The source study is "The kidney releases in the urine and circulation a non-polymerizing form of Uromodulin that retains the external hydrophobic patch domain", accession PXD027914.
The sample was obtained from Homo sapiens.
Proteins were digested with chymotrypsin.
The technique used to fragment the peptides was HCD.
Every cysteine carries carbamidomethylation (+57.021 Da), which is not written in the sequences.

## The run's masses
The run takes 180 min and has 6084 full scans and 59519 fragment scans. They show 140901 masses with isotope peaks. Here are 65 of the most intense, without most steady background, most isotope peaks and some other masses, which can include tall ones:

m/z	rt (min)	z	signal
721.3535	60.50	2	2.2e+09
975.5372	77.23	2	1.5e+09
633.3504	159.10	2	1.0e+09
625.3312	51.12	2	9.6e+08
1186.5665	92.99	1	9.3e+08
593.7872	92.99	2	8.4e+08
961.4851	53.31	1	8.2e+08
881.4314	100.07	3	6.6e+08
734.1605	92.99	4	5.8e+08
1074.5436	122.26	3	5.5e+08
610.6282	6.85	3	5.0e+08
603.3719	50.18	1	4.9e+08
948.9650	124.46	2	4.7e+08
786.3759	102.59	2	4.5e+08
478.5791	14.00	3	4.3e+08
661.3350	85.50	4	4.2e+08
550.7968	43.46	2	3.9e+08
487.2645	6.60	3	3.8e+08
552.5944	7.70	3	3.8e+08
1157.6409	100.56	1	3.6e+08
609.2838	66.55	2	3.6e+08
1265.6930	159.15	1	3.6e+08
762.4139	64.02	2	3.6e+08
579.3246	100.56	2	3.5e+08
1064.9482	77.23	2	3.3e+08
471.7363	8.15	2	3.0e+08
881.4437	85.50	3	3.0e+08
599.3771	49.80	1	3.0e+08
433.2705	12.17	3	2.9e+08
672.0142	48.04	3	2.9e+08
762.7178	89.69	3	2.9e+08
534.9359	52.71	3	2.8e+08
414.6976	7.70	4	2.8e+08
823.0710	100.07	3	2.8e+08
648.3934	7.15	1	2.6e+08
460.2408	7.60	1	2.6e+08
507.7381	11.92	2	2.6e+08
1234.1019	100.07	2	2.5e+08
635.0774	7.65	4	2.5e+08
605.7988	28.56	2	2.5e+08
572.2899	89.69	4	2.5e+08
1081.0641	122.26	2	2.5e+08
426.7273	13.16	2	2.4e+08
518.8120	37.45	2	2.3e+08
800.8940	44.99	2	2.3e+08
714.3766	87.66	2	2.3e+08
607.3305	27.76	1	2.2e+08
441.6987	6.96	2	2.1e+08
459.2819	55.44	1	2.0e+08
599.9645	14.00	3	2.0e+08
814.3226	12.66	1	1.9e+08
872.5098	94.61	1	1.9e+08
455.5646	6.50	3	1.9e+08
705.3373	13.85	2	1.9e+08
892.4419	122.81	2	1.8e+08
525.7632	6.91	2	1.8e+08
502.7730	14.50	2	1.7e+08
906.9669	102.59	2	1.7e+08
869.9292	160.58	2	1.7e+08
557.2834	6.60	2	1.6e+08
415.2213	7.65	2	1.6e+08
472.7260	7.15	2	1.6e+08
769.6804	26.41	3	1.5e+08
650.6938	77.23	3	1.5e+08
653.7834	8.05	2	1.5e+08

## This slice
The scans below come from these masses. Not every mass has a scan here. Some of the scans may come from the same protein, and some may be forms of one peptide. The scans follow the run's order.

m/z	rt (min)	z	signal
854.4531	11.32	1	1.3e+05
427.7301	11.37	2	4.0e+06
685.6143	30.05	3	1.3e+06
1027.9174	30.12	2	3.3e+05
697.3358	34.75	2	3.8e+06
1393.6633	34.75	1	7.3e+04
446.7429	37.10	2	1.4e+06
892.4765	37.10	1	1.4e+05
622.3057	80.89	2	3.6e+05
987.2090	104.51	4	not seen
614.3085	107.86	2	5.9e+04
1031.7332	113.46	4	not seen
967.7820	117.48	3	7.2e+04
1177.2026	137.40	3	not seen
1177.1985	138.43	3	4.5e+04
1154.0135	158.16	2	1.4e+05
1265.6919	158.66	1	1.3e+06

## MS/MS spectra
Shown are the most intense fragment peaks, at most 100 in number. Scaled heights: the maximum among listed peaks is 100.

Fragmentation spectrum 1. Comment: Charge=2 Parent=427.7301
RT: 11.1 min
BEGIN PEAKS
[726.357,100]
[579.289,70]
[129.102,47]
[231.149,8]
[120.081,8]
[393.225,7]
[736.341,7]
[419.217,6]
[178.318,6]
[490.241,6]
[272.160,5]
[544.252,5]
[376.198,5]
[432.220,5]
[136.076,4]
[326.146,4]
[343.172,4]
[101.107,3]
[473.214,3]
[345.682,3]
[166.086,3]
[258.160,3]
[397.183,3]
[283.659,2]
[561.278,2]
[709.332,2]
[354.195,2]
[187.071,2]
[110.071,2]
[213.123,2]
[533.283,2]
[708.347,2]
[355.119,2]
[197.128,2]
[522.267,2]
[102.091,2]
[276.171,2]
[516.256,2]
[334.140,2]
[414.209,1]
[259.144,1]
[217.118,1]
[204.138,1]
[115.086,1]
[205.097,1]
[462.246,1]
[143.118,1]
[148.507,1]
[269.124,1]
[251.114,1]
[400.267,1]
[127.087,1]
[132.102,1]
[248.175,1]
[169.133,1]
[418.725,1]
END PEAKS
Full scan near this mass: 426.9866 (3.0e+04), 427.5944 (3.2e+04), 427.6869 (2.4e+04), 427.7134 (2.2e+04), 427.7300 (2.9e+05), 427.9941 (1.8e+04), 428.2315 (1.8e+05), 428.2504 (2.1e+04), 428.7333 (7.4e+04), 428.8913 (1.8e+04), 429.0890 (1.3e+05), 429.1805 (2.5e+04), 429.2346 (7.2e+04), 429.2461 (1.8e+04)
Likeliest peptide: KFGERAF, probability 0.99
Source protein: Albumin (ALB, P02768)
Fragment ions: [(101.107, "a1"), (120.081, "imm(F)"), (166.086, "y1"), (187.071, "int(GE)"), (205.097, "int(FG)"), (248.175, "a2"), (258.160, "b2-H2O"), (259.144, "b2-NH3"), (276.171, "b2"), (334.140, "int(FGE)"), (343.172, "int(GER)"), (376.198, "y3-NH3"), (393.225, "y3"), (414.209, "int(GERA)"), (418.725, "prec-H2O²⁺"), (419.217, "prec-NH3²⁺"), (490.241, "int(FGER)"), (522.267, "y4"), (561.278, "y5-H2O"), (579.289, "y5"), (708.347, "y6-H2O"), (709.332, "y6-NH3"), (726.357, "y6")]

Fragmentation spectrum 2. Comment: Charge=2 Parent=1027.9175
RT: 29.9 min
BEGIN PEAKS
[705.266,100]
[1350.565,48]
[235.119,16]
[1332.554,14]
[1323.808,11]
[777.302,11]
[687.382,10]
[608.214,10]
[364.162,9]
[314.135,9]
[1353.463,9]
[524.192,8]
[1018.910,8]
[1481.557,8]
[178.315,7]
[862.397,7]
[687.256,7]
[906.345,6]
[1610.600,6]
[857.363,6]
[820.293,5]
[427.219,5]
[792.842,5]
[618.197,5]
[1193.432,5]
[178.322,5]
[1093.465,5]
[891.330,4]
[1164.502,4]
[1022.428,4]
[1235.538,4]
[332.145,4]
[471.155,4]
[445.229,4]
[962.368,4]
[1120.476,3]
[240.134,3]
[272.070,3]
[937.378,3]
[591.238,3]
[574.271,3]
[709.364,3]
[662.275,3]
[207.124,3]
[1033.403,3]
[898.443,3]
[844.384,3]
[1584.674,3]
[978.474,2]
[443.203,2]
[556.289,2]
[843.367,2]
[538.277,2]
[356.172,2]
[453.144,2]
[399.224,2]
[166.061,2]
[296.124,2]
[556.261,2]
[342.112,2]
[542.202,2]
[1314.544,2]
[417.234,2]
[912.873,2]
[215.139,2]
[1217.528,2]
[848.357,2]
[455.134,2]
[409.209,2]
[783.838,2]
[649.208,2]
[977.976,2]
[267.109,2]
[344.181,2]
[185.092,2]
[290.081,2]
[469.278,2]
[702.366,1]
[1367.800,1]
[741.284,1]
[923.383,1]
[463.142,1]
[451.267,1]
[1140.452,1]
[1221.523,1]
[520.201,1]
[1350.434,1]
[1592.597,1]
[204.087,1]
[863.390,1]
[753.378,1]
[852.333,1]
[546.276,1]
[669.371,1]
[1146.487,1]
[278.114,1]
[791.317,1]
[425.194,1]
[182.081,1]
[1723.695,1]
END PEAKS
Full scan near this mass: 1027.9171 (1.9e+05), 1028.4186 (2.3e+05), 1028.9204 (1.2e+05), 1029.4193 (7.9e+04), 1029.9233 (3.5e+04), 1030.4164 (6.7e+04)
Likeliest peptide: ETTLEKCCAAADPHECY, probability 0.99
Source protein: Albumin (ALB, P02768)
Fragment ions: [(182.081, "y1"), (207.124, "int(PH-CO)"), (215.139, "int(TL)"), (235.119, "int(PH)"), (267.109, "int(HE)"), (272.070, "int(EC-H2O)"), (290.081, "int(EC)"), (314.135, "b3-H2O"), (332.145, "b3"), (342.112, "y2"), (344.181, "int(TLE)"), (364.162, "int(PHE)"), (417.234, "a4"), (427.219, "b4-H2O"), (445.229, "b4"), (453.144, "y3-H2O"), (463.142, "int(CCAA)"), (471.155, "y3"), (520.201, "int(KCCA)"), (524.192, "int(PHEC)"), (546.276, "a5"), (556.261, "b5-H2O"), (574.271, "b5"), (608.214, "y4"), (687.256, "y5-H2O"), (702.366, "b6"), (705.266, "y5"), (741.284, "y12²⁺"), (783.838, "b14-H2O²⁺"), (792.842, "b14²⁺"), (820.293, "y6"), (844.384, "b7-H2O"), (848.357, "b15-H2O²⁺"), (857.363, "b15²⁺"), (862.397, "b7"), (891.330, "y7"), (912.873, "y15²⁺"), (937.378, "b16²⁺"), (962.368, "y8"), (1018.910, "prec-H2O²⁺"), (1022.428, "b8"), (1033.403, "y9"), (1093.465, "b9"), (1146.487, "b10-H2O"), (1164.502, "b10"), (1193.432, "y10"), (1217.528, "b11-H2O"), (1235.538, "b11"), (1332.554, "b12-H2O"), (1350.565, "b12"), (1353.463, "y11"), (1481.557, "y12"), (1584.674, "b14"), (1592.597, "y13-H2O"), (1610.600, "y13"), (1723.695, "y14")]

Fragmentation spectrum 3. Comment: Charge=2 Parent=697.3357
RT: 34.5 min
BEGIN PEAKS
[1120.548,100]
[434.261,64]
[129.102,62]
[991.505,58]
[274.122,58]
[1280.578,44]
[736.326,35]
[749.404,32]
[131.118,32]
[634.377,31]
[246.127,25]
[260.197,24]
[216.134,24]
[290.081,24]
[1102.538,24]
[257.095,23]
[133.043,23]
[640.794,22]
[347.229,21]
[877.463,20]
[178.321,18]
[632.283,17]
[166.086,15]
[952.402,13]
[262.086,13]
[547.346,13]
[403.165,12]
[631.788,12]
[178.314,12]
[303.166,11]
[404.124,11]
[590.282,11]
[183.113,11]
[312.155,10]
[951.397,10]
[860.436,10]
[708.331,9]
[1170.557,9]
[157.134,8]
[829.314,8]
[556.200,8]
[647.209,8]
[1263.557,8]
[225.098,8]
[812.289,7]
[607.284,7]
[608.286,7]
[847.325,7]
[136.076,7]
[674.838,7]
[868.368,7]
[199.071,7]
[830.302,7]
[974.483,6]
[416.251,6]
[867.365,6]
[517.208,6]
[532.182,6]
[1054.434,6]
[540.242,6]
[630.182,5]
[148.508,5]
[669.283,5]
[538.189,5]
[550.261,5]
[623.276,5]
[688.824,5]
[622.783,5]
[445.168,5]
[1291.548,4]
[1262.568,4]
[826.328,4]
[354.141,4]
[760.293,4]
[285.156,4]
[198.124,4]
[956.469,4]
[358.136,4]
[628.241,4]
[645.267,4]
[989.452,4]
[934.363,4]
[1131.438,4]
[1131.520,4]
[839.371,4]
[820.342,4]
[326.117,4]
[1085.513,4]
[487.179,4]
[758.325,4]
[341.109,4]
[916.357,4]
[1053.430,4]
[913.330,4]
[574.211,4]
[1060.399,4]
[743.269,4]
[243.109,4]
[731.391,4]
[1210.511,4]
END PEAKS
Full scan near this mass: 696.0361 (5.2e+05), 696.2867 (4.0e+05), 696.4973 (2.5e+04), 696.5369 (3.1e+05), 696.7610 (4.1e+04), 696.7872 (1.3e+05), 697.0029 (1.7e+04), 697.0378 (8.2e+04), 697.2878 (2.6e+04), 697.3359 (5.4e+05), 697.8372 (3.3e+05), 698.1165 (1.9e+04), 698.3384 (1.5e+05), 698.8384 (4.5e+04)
Likeliest peptide: ICENQDSISSKL, probability 0.99
Source protein: Albumin (ALB, P02768)
Fragment ions: [(133.043, "imm(C(cam))"), (198.124, "int(SK-H2O)"), (216.134, "int(SK)"), (243.109, "int(NQ)"), (246.127, "a2"), (260.197, "y2"), (262.086, "int(CE-CO)"), (274.122, "b2"), (285.156, "int(SSK-H2O)"), (290.081, "int(CE)"), (303.166, "int(SSK)"), (347.229, "y3"), (358.136, "int(NQD)"), (403.165, "b3"), (404.124, "int(CEN)"), (416.251, "y4-H2O"), (434.261, "y4"), (445.168, "int(NQDS)"), (487.179, "int(ENQD)"), (517.208, "b4"), (532.182, "int(CENQ)"), (547.346, "y5"), (622.783, "b11-H2O²⁺"), (623.276, "b11-NH3²⁺"), (628.241, "b5-NH3"), (631.788, "b11²⁺"), (632.283, "y11-NH3²⁺"), (634.377, "y6"), (640.794, "y11²⁺"), (645.267, "b5"), (688.824, "prec-NH3²⁺"), (731.391, "y7-H2O"), (743.269, "b6-NH3"), (749.404, "y7"), (760.293, "b6"), (829.314, "b7-H2O"), (830.302, "b7-NH3"), (847.325, "b7"), (860.436, "y8-NH3"), (877.463, "y8"), (974.483, "y9-NH3"), (991.505, "y9"), (1102.538, "y10-H2O"), (1120.548, "y10"), (1262.568, "b11"), (1263.557, "y11-NH3"), (1280.578, "y11")]

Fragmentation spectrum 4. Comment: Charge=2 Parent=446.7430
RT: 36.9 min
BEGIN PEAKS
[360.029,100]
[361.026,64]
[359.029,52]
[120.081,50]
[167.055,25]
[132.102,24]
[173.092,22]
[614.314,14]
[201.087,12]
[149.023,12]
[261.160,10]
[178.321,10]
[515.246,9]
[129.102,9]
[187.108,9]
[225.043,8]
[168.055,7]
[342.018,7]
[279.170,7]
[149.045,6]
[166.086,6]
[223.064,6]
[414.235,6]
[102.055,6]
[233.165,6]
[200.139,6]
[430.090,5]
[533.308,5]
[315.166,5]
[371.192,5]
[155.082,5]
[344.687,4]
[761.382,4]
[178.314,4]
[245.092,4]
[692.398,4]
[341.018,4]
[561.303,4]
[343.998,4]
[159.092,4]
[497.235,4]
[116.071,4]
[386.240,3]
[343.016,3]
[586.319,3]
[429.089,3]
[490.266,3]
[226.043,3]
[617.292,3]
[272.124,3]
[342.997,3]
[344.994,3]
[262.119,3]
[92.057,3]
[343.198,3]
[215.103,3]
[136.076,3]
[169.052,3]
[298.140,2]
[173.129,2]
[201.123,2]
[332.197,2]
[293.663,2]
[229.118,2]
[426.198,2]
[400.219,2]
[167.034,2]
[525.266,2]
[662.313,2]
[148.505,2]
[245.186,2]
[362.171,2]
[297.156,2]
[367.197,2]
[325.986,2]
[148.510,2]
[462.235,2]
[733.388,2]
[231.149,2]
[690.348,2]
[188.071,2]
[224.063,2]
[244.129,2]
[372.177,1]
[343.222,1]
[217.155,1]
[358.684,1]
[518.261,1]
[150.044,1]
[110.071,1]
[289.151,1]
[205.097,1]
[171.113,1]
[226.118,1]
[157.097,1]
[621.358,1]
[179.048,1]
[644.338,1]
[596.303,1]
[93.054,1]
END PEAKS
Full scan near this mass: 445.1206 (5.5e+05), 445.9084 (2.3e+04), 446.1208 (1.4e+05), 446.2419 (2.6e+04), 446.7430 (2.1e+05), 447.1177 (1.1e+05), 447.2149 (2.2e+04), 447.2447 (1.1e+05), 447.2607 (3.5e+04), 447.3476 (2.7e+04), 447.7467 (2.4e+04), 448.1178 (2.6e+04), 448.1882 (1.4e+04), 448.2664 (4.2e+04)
Likeliest peptide: AEAKDVFL, probability 0.99
Source protein: Albumin (ALB, P02768)
Fragment ions: [(102.055, "imm(E)"), (120.081, "imm(F)"), (132.102, "y1"), (173.092, "a2"), (201.087, "b2"), (244.129, "a3"), (261.160, "y2-H2O"), (272.124, "b3"), (279.170, "y2"), (315.166, "int(AKD)"), (343.198, "int(KDV)"), (362.171, "int(DVF)"), (400.219, "b4"), (414.235, "int(AKDV)"), (490.266, "int(KDVF)"), (497.235, "b5-H2O"), (515.246, "b5"), (586.319, "a6"), (596.303, "b6-H2O"), (614.314, "b6"), (621.358, "y5"), (692.398, "y6"), (733.388, "a7"), (761.382, "b7")]

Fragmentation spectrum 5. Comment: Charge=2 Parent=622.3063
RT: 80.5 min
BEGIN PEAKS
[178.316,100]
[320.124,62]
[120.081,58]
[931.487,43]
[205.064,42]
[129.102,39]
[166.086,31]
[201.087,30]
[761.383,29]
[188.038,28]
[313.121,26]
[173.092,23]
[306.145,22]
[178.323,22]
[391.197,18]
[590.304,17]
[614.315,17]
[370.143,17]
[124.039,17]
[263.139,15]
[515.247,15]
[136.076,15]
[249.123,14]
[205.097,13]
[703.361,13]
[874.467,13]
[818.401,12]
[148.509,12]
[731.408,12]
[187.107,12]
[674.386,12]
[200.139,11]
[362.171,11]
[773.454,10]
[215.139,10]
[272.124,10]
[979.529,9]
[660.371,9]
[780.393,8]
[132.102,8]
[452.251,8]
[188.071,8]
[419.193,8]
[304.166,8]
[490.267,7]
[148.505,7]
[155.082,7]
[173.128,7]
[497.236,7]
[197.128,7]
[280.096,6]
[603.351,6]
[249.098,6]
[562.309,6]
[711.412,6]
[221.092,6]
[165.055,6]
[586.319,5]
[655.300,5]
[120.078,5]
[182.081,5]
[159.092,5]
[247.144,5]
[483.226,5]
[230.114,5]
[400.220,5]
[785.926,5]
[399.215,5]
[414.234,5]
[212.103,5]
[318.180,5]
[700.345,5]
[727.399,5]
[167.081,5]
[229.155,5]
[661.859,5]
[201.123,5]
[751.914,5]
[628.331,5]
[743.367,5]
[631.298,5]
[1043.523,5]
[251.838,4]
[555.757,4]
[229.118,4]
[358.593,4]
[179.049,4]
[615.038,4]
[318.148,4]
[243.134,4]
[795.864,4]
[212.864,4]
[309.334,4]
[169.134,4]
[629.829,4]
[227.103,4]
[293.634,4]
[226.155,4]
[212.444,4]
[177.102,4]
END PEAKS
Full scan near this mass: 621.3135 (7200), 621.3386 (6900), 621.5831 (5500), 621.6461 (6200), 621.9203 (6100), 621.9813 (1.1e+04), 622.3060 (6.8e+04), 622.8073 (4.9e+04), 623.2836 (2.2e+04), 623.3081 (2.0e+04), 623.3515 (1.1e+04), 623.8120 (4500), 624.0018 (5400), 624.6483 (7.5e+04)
Compared with scan 4, the neutral mass is about 351.13 Da heavier. Shared peaks include that scan's b2, b3, b4, b5, b6 and b7. Moved by the same mass: scan 4's y1 to 483.226 (y4 here), y6 to 1043.523 (y9 here).
Likeliest peptide: AEAKDVFLGM(+15.99)F, probability 0.99
Source protein: Albumin (ALB, P02768)
Fragment ions: [(120.081, "imm(F)"), (166.086, "y1"), (173.092, "a2"), (201.087, "b2"), (249.123, "b5-H2O²⁺"), (272.124, "b3"), (306.145, "y3-CH4SO"), (313.121, "y2"), (318.148, "int(LGM(+15.99))"), (318.180, "int(FLG)"), (362.171, "int(DVF)"), (370.143, "y3"), (400.220, "b4"), (414.234, "int(AKDV)"), (483.226, "y4"), (490.267, "int(KDVF)"), (497.236, "b5-H2O"), (515.247, "b5"), (586.319, "a6"), (590.304, "prec-CH4SO²⁺"), (614.315, "b6"), (743.367, "b7-H2O"), (761.383, "b7"), (780.393, "y7-CH4SO"), (874.467, "b8"), (931.487, "b9"), (979.529, "y9-CH4SO"), (1043.523, "y9")]

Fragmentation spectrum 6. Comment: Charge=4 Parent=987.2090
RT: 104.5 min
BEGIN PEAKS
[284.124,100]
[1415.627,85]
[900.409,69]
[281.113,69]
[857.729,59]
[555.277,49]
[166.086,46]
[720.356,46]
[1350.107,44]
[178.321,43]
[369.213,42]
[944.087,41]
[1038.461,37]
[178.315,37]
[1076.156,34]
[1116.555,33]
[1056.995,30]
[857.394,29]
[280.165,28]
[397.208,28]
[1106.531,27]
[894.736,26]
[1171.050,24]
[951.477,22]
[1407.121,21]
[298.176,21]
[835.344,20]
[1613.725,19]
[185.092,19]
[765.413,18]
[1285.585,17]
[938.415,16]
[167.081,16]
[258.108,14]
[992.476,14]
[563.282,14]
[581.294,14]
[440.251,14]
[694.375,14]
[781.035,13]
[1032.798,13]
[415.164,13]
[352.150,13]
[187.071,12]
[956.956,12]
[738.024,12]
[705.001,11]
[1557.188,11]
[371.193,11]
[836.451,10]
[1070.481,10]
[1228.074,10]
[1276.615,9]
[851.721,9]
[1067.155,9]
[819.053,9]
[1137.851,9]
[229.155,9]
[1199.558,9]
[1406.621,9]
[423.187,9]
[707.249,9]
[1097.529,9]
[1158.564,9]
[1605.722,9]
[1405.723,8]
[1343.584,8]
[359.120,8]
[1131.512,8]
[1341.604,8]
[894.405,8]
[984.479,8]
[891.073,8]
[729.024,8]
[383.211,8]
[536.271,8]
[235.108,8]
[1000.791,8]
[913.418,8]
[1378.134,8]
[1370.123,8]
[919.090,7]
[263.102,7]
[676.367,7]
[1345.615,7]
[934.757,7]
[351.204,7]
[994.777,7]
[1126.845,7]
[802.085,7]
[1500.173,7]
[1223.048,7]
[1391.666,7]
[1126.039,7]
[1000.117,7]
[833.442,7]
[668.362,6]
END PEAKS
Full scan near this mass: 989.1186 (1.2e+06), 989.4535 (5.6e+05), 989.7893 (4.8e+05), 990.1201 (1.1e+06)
Likeliest peptide: KECCEKPLLEKSHCIAEVENDEMPADLPSLAADF, probability 0.99
Source protein: Albumin (ALB, P02768)
Fragment ions: [(166.086, "y1"), (167.081, "int(PS-H2O)"), (185.092, "int(PS)"), (187.071, "int(AD)"), (258.108, "int(AAD)"), (263.102, "y2-H2O"), (280.165, "int(LPS-H2O)"), (281.113, "y2"), (284.124, "int(PAD)"), (298.176, "int(LPS)"), (352.150, "y3"), (359.120, "int(END)"), (369.213, "int(PSLA)"), (371.193, "int(LAAD)"), (397.208, "int(PADL)"), (415.164, "int(MPAD)"), (423.187, "y4"), (440.251, "int(PSLAA)"), (536.271, "y5"), (555.277, "int(PSLAAD)"), (581.294, "int(PADLPS)"), (705.001, "b17³⁺"), (707.249, "b5"), (720.356, "y7"), (738.024, "b18³⁺"), (781.035, "b19³⁺"), (819.053, "b20³⁺"), (833.442, "y8"), (835.344, "b6"), (857.394, "b21³⁺"), (857.729, "b21³⁺ isotope"), (900.409, "b14²⁺"), (944.087, "b23³⁺"), (956.956, "b15²⁺"), (992.476, "b16²⁺"), (1000.117, "b25³⁺"), (1038.461, "b26³⁺"), (1056.995, "b17²⁺"), (1076.156, "b27³⁺"), (1097.529, "b18-H2O²⁺"), (1106.531, "b18²⁺"), (1116.555, "y11"), (1158.564, "b9"), (1171.050, "b19²⁺"), (1228.074, "b20²⁺"), (1285.585, "b21²⁺"), (1341.604, "b22-NH3²⁺"), (1350.107, "b22²⁺"), (1406.621, "b23-H2O²⁺"), (1407.121, "b23-NH3²⁺"), (1415.627, "b23²⁺"), (1557.188, "b26²⁺"), (1605.722, "y15"), (1613.725, "b27²⁺")]

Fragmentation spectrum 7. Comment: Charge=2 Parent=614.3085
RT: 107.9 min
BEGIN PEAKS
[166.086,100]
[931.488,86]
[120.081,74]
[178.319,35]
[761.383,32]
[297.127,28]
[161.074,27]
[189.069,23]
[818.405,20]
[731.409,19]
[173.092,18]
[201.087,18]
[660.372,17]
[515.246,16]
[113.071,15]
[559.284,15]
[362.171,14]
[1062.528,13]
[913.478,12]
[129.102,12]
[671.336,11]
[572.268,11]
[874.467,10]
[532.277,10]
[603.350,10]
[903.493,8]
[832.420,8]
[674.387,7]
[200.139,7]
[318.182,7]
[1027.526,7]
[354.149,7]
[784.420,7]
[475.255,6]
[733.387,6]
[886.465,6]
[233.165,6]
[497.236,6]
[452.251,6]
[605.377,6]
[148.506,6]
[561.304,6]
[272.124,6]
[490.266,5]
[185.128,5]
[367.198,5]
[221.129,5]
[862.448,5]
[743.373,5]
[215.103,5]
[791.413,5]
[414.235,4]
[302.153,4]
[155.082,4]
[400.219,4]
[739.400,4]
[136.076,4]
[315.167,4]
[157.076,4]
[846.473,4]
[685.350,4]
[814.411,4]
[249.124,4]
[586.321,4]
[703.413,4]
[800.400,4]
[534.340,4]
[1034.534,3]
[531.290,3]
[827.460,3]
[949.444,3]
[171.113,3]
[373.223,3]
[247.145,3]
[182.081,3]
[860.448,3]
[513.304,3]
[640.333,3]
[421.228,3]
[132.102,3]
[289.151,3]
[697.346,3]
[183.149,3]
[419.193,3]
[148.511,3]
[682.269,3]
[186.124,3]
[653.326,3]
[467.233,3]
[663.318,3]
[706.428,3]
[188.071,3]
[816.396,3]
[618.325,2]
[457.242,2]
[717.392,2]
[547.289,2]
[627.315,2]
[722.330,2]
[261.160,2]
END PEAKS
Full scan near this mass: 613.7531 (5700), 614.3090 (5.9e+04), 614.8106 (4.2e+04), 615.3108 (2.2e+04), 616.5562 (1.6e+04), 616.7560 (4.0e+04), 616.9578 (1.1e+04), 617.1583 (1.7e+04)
Compared with scan 5, the neutral mass is about 16.00 Da lighter. Recurring here: scan 5's b2, b3, b4, b5, b7, b8, b9 and y1. Moved by the same mass: scan 5's y2 to 297.127, y3 to 354.149, y4 to 467.233, y9 to 1027.526.
Likeliest peptide: AEAKDVFLGMF, probability 0.99
Source protein: Albumin (ALB, P02768)
Fragment ions: [(120.081, "imm(F)"), (161.074, "int(GM-CO)"), (166.086, "y1"), (171.113, "int(LG)"), (173.092, "a2"), (189.069, "int(GM)"), (200.139, "int(AK)"), (201.087, "b2"), (215.103, "int(DV)"), (233.165, "int(FL-CO)"), (247.145, "int(VF)"), (249.124, "b5-H2O²⁺"), (261.160, "int(FL)"), (272.124, "b3"), (297.127, "y2"), (302.153, "int(LGM)"), (315.167, "int(AKD)"), (318.182, "int(FLG)"), (354.149, "y3"), (362.171, "int(DVF)"), (400.219, "b4"), (414.235, "int(AKDV)"), (457.242, "b9-H2O²⁺"), (467.233, "y4"), (475.255, "int(DVFL)"), (490.266, "int(KDVF)"), (497.236, "b5-H2O"), (515.246, "b5"), (733.387, "a7"), (743.373, "b7-H2O"), (761.383, "b7"), (846.473, "a8"), (874.467, "b8"), (903.493, "a9"), (913.478, "b9-H2O"), (931.488, "b9"), (1027.526, "y9"), (1034.534, "a10"), (1062.528, "b10")]

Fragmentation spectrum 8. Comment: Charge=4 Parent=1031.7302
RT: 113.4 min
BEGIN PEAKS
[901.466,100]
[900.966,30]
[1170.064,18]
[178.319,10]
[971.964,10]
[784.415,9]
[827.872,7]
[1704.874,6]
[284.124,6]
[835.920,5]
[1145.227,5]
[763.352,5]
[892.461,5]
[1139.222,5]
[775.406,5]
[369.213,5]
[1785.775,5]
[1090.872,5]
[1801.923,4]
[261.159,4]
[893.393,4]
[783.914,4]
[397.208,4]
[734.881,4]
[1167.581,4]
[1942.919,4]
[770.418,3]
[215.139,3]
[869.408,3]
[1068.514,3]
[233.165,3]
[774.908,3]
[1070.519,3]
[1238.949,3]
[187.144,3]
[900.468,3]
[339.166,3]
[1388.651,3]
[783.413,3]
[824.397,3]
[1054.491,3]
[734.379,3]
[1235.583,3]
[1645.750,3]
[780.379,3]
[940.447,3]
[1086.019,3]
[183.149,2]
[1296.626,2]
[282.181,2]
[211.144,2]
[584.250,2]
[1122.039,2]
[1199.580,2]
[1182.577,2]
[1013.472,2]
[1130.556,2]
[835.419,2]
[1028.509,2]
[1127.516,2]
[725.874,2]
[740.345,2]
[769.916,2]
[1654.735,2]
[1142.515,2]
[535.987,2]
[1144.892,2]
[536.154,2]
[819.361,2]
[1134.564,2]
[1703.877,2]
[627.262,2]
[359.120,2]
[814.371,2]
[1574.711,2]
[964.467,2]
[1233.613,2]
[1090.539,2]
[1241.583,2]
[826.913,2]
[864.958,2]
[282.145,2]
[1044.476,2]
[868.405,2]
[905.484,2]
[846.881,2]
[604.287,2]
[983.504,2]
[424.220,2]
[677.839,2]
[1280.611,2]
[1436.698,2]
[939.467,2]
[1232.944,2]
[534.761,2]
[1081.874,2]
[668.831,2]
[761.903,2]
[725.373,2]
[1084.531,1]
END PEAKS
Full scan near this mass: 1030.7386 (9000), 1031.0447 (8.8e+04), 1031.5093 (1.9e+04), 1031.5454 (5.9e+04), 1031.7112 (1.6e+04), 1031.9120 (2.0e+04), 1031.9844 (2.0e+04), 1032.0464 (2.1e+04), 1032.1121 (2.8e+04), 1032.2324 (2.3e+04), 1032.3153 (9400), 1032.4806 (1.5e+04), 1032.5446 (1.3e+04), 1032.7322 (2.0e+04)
Likeliest peptide: LEKSHCIAEVENDEMPADLPSLAADFVESKDVCKNY, probability 0.99
Source protein: Albumin (ALB, P02768)
Fragment ions: [(215.139, "a2"), (284.124, "int(PAD)"), (359.120, "int(END)"), (369.213, "int(PSLA)"), (397.208, "int(PADL)"), (424.220, "y3"), (534.761, "b9²⁺"), (584.250, "y4"), (763.352, "b13²⁺"), (780.379, "y21³⁺"), (814.371, "y14-H2O²⁺"), (819.361, "b14-NH3²⁺"), (827.872, "b14²⁺"), (893.393, "b15²⁺"), (939.467, "b8"), (971.964, "y17²⁺"), (1013.472, "y8"), (1028.509, "y18²⁺"), (1068.514, "b9"), (1086.019, "y19²⁺"), (1142.515, "y9"), (1167.581, "b10"), (1170.064, "y21²⁺"), (1235.583, "y22²⁺"), (1241.583, "y10"), (1296.626, "b11"), (1388.651, "y11"), (1574.711, "y13"), (1645.750, "y14"), (1654.735, "b14"), (1785.775, "b15"), (1942.919, "y17")]

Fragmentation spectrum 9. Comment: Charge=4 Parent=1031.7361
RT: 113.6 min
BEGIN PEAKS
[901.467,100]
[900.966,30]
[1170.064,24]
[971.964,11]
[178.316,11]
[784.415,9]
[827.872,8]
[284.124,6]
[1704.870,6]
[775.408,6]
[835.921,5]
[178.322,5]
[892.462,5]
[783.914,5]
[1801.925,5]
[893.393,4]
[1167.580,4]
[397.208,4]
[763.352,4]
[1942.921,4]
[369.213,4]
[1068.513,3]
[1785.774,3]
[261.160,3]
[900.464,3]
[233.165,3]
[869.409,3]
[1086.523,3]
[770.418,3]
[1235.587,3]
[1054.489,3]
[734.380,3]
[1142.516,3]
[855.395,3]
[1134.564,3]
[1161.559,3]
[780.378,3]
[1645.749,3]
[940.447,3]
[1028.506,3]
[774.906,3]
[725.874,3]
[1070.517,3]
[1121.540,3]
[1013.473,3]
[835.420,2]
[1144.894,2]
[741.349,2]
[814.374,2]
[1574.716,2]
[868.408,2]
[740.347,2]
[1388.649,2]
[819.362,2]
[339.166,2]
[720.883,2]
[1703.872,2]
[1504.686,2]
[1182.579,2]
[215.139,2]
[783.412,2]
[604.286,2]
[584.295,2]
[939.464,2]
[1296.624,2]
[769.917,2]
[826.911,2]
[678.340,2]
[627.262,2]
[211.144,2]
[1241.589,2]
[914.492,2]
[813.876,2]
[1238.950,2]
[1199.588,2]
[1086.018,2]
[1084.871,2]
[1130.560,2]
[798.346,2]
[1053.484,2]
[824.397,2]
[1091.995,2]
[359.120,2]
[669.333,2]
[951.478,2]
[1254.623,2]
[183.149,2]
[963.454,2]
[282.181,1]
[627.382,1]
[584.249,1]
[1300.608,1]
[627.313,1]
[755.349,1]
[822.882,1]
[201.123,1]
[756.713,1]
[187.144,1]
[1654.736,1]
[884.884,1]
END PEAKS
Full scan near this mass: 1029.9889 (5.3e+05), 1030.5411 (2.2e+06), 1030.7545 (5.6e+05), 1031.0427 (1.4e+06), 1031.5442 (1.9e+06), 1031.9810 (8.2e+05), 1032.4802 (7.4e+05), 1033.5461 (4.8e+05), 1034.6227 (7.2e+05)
The same precursor as scan 8 and at about the same time. Shared peaks include that scan's y14, y17, y17²⁺, y18²⁺, y19²⁺, y21²⁺, y21³⁺ and y22²⁺.
Likeliest peptide: LEKSHCIAEVENDEMPADLPSLAADFVESKDVCKNY, probability 0.90
Source protein: Albumin (ALB, P02768)
Fragment ions: [(215.139, "a2"), (284.124, "int(PAD)"), (359.120, "int(END)"), (369.213, "int(PSLA)"), (397.208, "int(PADL)"), (584.249, "y4"), (584.295, "b10²⁺"), (755.349, "b6"), (763.352, "b13²⁺"), (780.378, "y21³⁺"), (798.346, "y6"), (814.374, "y14-H2O²⁺"), (819.362, "b14-NH3²⁺"), (827.872, "b14²⁺"), (884.884, "b15-NH3²⁺"), (893.393, "b15²⁺"), (939.464, "b8"), (963.454, "y17-NH3²⁺"), (971.964, "y17²⁺"), (1013.473, "y8"), (1028.506, "y18²⁺"), (1068.513, "b9"), (1086.018, "y19²⁺"), (1086.523, "y19²⁺ isotope"), (1121.540, "y20²⁺"), (1142.516, "y9"), (1161.559, "y21-NH3²⁺"), (1167.580, "b10"), (1170.064, "y21²⁺"), (1235.587, "y22²⁺"), (1241.589, "y10"), (1296.624, "b11"), (1388.649, "y11"), (1574.716, "y13"), (1645.749, "y14"), (1654.736, "b14"), (1785.774, "b15"), (1942.921, "y17")]

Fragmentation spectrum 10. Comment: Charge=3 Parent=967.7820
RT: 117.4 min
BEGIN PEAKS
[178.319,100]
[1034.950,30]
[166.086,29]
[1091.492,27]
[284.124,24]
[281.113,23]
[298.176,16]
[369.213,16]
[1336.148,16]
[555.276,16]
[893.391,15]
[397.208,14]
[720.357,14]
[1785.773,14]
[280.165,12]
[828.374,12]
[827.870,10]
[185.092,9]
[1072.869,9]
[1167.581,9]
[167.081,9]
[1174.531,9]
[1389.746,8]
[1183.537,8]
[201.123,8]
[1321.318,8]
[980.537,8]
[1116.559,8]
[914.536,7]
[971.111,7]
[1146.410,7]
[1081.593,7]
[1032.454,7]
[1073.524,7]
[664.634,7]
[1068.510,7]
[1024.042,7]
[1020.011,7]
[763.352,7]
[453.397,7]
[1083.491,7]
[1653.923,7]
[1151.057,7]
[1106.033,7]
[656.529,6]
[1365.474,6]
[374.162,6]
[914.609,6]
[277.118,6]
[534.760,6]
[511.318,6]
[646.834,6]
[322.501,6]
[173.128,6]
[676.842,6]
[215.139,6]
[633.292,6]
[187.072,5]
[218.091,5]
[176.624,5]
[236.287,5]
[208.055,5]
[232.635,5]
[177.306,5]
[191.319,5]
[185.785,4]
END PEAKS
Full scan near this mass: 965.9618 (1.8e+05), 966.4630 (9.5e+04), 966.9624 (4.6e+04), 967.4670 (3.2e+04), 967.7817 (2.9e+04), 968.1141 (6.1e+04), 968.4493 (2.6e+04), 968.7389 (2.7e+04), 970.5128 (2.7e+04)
Compared with scan 6, this peptide measures about 1044.48 Da lighter. Shared peaks include scan 6's y1, y2, y7 and y11. Moved by the same mass, divided by the ion's charge: scan 6's b17²⁺ to 534.760 (b9²⁺ here), b21²⁺ to 763.352 (b13²⁺ here), b22²⁺ to 827.870 (b14²⁺ here), b23²⁺ to 893.391 (b15²⁺ here), b26²⁺ to 1034.950 (b18²⁺ here).
Likeliest peptide: LEKSHCIAEVENDEMPADLPSLAADF, probability 0.90
Source protein: Albumin (ALB, P02768)
Fragment ions: [(166.086, "y1"), (215.139, "a2"), (280.165, "int(LPS-H2O)"), (281.113, "y2"), (284.124, "int(PAD)"), (298.176, "int(LPS)"), (369.213, "int(PSLA)"), (397.208, "int(PADL)"), (534.760, "b9²⁺"), (555.276, "int(PSLAAD)"), (720.357, "y7"), (763.352, "b13²⁺"), (827.870, "b14²⁺"), (828.374, "b14²⁺ isotope"), (893.391, "b15²⁺"), (1034.950, "b18²⁺"), (1068.510, "b9"), (1091.492, "b19²⁺"), (1116.559, "y11"), (1167.581, "b10"), (1174.531, "b21-H2O²⁺"), (1183.537, "b21²⁺"), (1785.773, "b15")]

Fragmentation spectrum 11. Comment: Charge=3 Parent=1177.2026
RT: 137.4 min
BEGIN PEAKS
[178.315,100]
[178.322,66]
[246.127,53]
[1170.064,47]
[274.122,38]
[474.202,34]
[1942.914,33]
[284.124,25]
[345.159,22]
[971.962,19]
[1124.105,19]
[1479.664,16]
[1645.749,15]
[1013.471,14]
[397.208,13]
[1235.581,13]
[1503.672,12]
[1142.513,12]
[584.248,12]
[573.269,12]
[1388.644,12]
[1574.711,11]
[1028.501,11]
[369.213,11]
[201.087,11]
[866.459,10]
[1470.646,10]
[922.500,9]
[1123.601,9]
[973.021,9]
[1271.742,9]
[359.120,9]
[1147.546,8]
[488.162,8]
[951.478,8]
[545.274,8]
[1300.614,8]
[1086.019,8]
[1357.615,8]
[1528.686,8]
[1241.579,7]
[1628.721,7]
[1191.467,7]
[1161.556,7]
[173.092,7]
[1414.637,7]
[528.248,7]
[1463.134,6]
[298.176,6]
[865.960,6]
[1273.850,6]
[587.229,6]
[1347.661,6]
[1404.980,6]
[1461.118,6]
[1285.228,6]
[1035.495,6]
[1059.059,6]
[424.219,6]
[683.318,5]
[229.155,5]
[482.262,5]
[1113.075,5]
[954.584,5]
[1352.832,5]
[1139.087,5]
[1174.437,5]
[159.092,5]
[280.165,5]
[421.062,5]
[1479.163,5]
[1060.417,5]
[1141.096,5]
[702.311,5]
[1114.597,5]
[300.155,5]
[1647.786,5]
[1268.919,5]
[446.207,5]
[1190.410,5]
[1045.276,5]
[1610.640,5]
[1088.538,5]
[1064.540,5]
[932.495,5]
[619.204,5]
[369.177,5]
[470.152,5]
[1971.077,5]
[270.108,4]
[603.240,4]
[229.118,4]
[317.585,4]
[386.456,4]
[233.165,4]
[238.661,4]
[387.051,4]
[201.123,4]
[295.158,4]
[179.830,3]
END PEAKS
Relative to scan 8, the neutral mass is about 594.31 Da lighter. Shared peaks include that scan's y13, y14, y17, y17²⁺, y18²⁺, y19²⁺, y21²⁺ and y22²⁺. Moved by the same mass: that scan's b8 to 345.159 (b3 here), b9 to 474.202 (b4 here), b10 to 573.269 (b5 here), b11 to 702.311 (b6 here), b14 to 1060.417 (b9 here).
Likeliest peptide: CIAEVENDEMPADLPSLAADFVESKDVCKNY, probability 0.99
Source protein: Albumin (ALB, P02768)
Fragment ions: [(173.092, "int(AE-CO)"), (201.087, "int(AE)"), (201.123, "int(SL)"), (229.118, "int(EV)"), (246.127, "a2"), (274.122, "b2"), (280.165, "int(LPS-H2O)"), (284.124, "int(PAD)"), (298.176, "int(LPS)"), (300.155, "int(AEV)"), (345.159, "b3"), (359.120, "int(END)"), (369.213, "int(PSLA)"), (397.208, "int(PADL)"), (424.219, "y3"), (446.207, "a4"), (474.202, "b4"), (488.162, "int(ENDE)"), (545.274, "a5"), (573.269, "b5"), (584.248, "y4"), (683.318, "y5"), (702.311, "b6"), (971.962, "y17²⁺"), (1013.471, "y8"), (1028.501, "y18²⁺"), (1060.417, "b9"), (1086.019, "y19²⁺"), (1142.513, "y9"), (1161.556, "y21-NH3²⁺"), (1170.064, "y21²⁺"), (1174.437, "b10-NH3"), (1191.467, "b10"), (1235.581, "y22²⁺"), (1241.579, "y10"), (1357.615, "y24²⁺"), (1388.644, "y11"), (1414.637, "y25²⁺"), (1470.646, "y26-NH3²⁺"), (1479.163, "y26²⁺"), (1479.664, "y26²⁺ isotope"), (1503.672, "y12"), (1528.686, "y27²⁺"), (1574.711, "y13"), (1628.721, "y29²⁺"), (1645.749, "y14"), (1942.914, "y17")]

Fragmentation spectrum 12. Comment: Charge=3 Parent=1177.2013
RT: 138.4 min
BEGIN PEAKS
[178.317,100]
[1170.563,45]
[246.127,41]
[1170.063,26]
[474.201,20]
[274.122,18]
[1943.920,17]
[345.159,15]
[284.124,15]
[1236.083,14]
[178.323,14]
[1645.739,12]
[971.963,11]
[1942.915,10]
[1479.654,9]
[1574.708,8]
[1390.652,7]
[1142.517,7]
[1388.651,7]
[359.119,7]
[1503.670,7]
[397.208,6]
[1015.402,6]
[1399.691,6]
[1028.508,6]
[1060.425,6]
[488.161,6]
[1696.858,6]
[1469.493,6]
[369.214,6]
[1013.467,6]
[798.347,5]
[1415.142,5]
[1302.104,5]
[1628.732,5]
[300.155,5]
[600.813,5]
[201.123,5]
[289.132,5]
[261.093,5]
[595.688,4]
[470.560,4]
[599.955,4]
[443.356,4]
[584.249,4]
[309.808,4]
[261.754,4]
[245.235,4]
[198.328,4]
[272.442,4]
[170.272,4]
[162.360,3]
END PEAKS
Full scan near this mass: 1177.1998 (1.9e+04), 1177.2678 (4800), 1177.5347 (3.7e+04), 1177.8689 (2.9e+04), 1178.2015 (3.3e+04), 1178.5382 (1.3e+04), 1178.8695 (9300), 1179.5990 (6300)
Same precursor as scan 11. Shared peaks include scan 11's y12, y13, y14, y17, y17²⁺, y18²⁺, y21²⁺ and y29²⁺.
Likeliest peptide: CIAEVENDEMPADLPSLAADFVESKDVCKNY, probability 0.99
Source protein: Albumin (ALB, P02768)
Fragment ions: [(246.127, "a2"), (274.122, "b2"), (284.124, "int(PAD)"), (300.155, "int(AEV)"), (345.159, "b3"), (359.119, "int(END)"), (369.214, "int(PSLA)"), (397.208, "int(PADL)"), (474.201, "b4"), (488.161, "int(ENDE)"), (584.249, "y4"), (798.347, "y6"), (971.963, "y17²⁺"), (1013.467, "y8"), (1028.508, "y18²⁺"), (1060.425, "b9"), (1142.517, "y9"), (1170.063, "y21²⁺"), (1170.563, "y21²⁺ isotope"), (1388.651, "y11"), (1415.142, "b26-H2O²⁺"), (1503.670, "y12"), (1574.708, "y13"), (1628.732, "y29²⁺"), (1645.739, "y14"), (1942.915, "y17"), (1943.920, "y17 isotope")]

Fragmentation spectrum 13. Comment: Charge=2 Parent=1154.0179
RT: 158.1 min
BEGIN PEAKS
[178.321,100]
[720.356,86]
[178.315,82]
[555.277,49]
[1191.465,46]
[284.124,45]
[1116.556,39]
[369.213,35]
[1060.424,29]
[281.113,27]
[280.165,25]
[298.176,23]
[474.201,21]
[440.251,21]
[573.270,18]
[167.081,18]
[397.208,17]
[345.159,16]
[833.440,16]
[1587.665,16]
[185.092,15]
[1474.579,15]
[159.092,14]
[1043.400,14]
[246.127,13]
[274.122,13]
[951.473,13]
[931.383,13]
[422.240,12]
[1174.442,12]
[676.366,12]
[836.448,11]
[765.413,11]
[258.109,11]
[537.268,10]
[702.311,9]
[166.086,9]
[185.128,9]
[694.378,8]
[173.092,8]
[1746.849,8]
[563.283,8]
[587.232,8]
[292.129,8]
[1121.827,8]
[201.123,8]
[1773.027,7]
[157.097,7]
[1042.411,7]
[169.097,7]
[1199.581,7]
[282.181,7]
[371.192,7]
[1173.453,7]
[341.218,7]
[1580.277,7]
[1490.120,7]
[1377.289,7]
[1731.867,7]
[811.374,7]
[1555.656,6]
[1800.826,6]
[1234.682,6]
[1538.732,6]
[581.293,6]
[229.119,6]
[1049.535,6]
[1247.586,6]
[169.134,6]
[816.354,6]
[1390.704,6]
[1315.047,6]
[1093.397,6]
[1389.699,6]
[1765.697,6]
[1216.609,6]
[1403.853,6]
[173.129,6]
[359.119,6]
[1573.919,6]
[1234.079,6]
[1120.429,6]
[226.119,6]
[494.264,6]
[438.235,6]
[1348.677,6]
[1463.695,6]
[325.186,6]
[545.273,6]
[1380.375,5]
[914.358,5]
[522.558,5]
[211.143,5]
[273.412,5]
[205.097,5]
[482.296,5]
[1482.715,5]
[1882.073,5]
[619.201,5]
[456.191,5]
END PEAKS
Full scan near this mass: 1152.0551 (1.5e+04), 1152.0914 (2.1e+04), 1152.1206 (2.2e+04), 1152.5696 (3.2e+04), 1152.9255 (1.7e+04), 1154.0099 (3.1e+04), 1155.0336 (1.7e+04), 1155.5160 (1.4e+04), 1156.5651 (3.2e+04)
Compared with scan 10, the neutral mass is about 594.30 Da lighter. Shared peaks include scan 10's y1, y2, y7 and y11. Shifted by that mass: scan 10's b9 to 474.201 (b4 here), b10 to 573.270 (b5 here), b15 to 1191.465 (b10 here).
Likeliest peptide: CIAEVENDEMPADLPSLAADF, probability 0.99
Source protein: Albumin (ALB, P02768)
Fragment ions: [(166.086, "y1"), (246.127, "a2"), (258.109, "int(AAD)"), (274.122, "b2"), (280.165, "int(LPS-H2O)"), (281.113, "y2"), (284.124, "int(PAD)"), (298.176, "int(LPS)"), (345.159, "b3"), (359.119, "int(END)"), (369.213, "int(PSLA)"), (371.192, "int(LAAD)"), (397.208, "int(PADL)"), (440.251, "int(PSLAA)"), (456.191, "b4-H2O"), (474.201, "b4"), (494.264, "int(PADLP)"), (545.273, "a5"), (555.277, "int(PSLAAD)"), (573.270, "b5"), (581.293, "int(PADLPS)"), (702.311, "b6"), (720.356, "y7"), (816.354, "b7"), (833.440, "y8"), (914.358, "b8-NH3"), (931.383, "b8"), (1042.411, "b9-H2O"), (1043.400, "b9-NH3"), (1060.424, "b9"), (1116.556, "y11"), (1173.453, "b10-H2O"), (1174.442, "b10-NH3"), (1191.465, "b10"), (1247.586, "y12"), (1474.579, "b13"), (1587.665, "b14")]

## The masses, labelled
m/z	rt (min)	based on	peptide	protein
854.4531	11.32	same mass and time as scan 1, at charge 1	KFGERAF	ALB
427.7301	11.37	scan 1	KFGERAF	ALB
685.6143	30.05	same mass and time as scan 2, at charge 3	ETTLEKCCAAADPHECY	ALB
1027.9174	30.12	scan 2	ETTLEKCCAAADPHECY	ALB
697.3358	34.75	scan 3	ICENQDSISSKL	ALB
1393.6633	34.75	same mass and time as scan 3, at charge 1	ICENQDSISSKL	ALB
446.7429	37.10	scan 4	AEAKDVFL	ALB
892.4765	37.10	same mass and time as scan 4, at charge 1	AEAKDVFL	ALB
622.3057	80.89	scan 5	AEAKDVFLGM(+15.99)F	ALB
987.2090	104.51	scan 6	KECCEKPLLEKSHCIAEVENDEMPADLPSLAADF	ALB
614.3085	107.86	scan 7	AEAKDVFLGMF	ALB
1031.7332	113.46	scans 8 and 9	LEKSHCIAEVENDEMPADLPSLAADFVESKDVCKNY	ALB
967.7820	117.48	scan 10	LEKSHCIAEVENDEMPADLPSLAADF	ALB
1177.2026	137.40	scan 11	CIAEVENDEMPADLPSLAADFVESKDVCKNY	ALB
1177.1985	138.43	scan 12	CIAEVENDEMPADLPSLAADFVESKDVCKNY	ALB
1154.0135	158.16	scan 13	CIAEVENDEMPADLPSLAADF	ALB
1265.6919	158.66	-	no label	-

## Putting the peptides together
- Scans 1, 2, 3, 4, 5, 6, 7, 8, 9, 10, 11, 12 and 13: 10 peptides of Albumin (ALB, P02768). These scans cover residues 229-235, 288-354 and 378-394 of its 609 residues.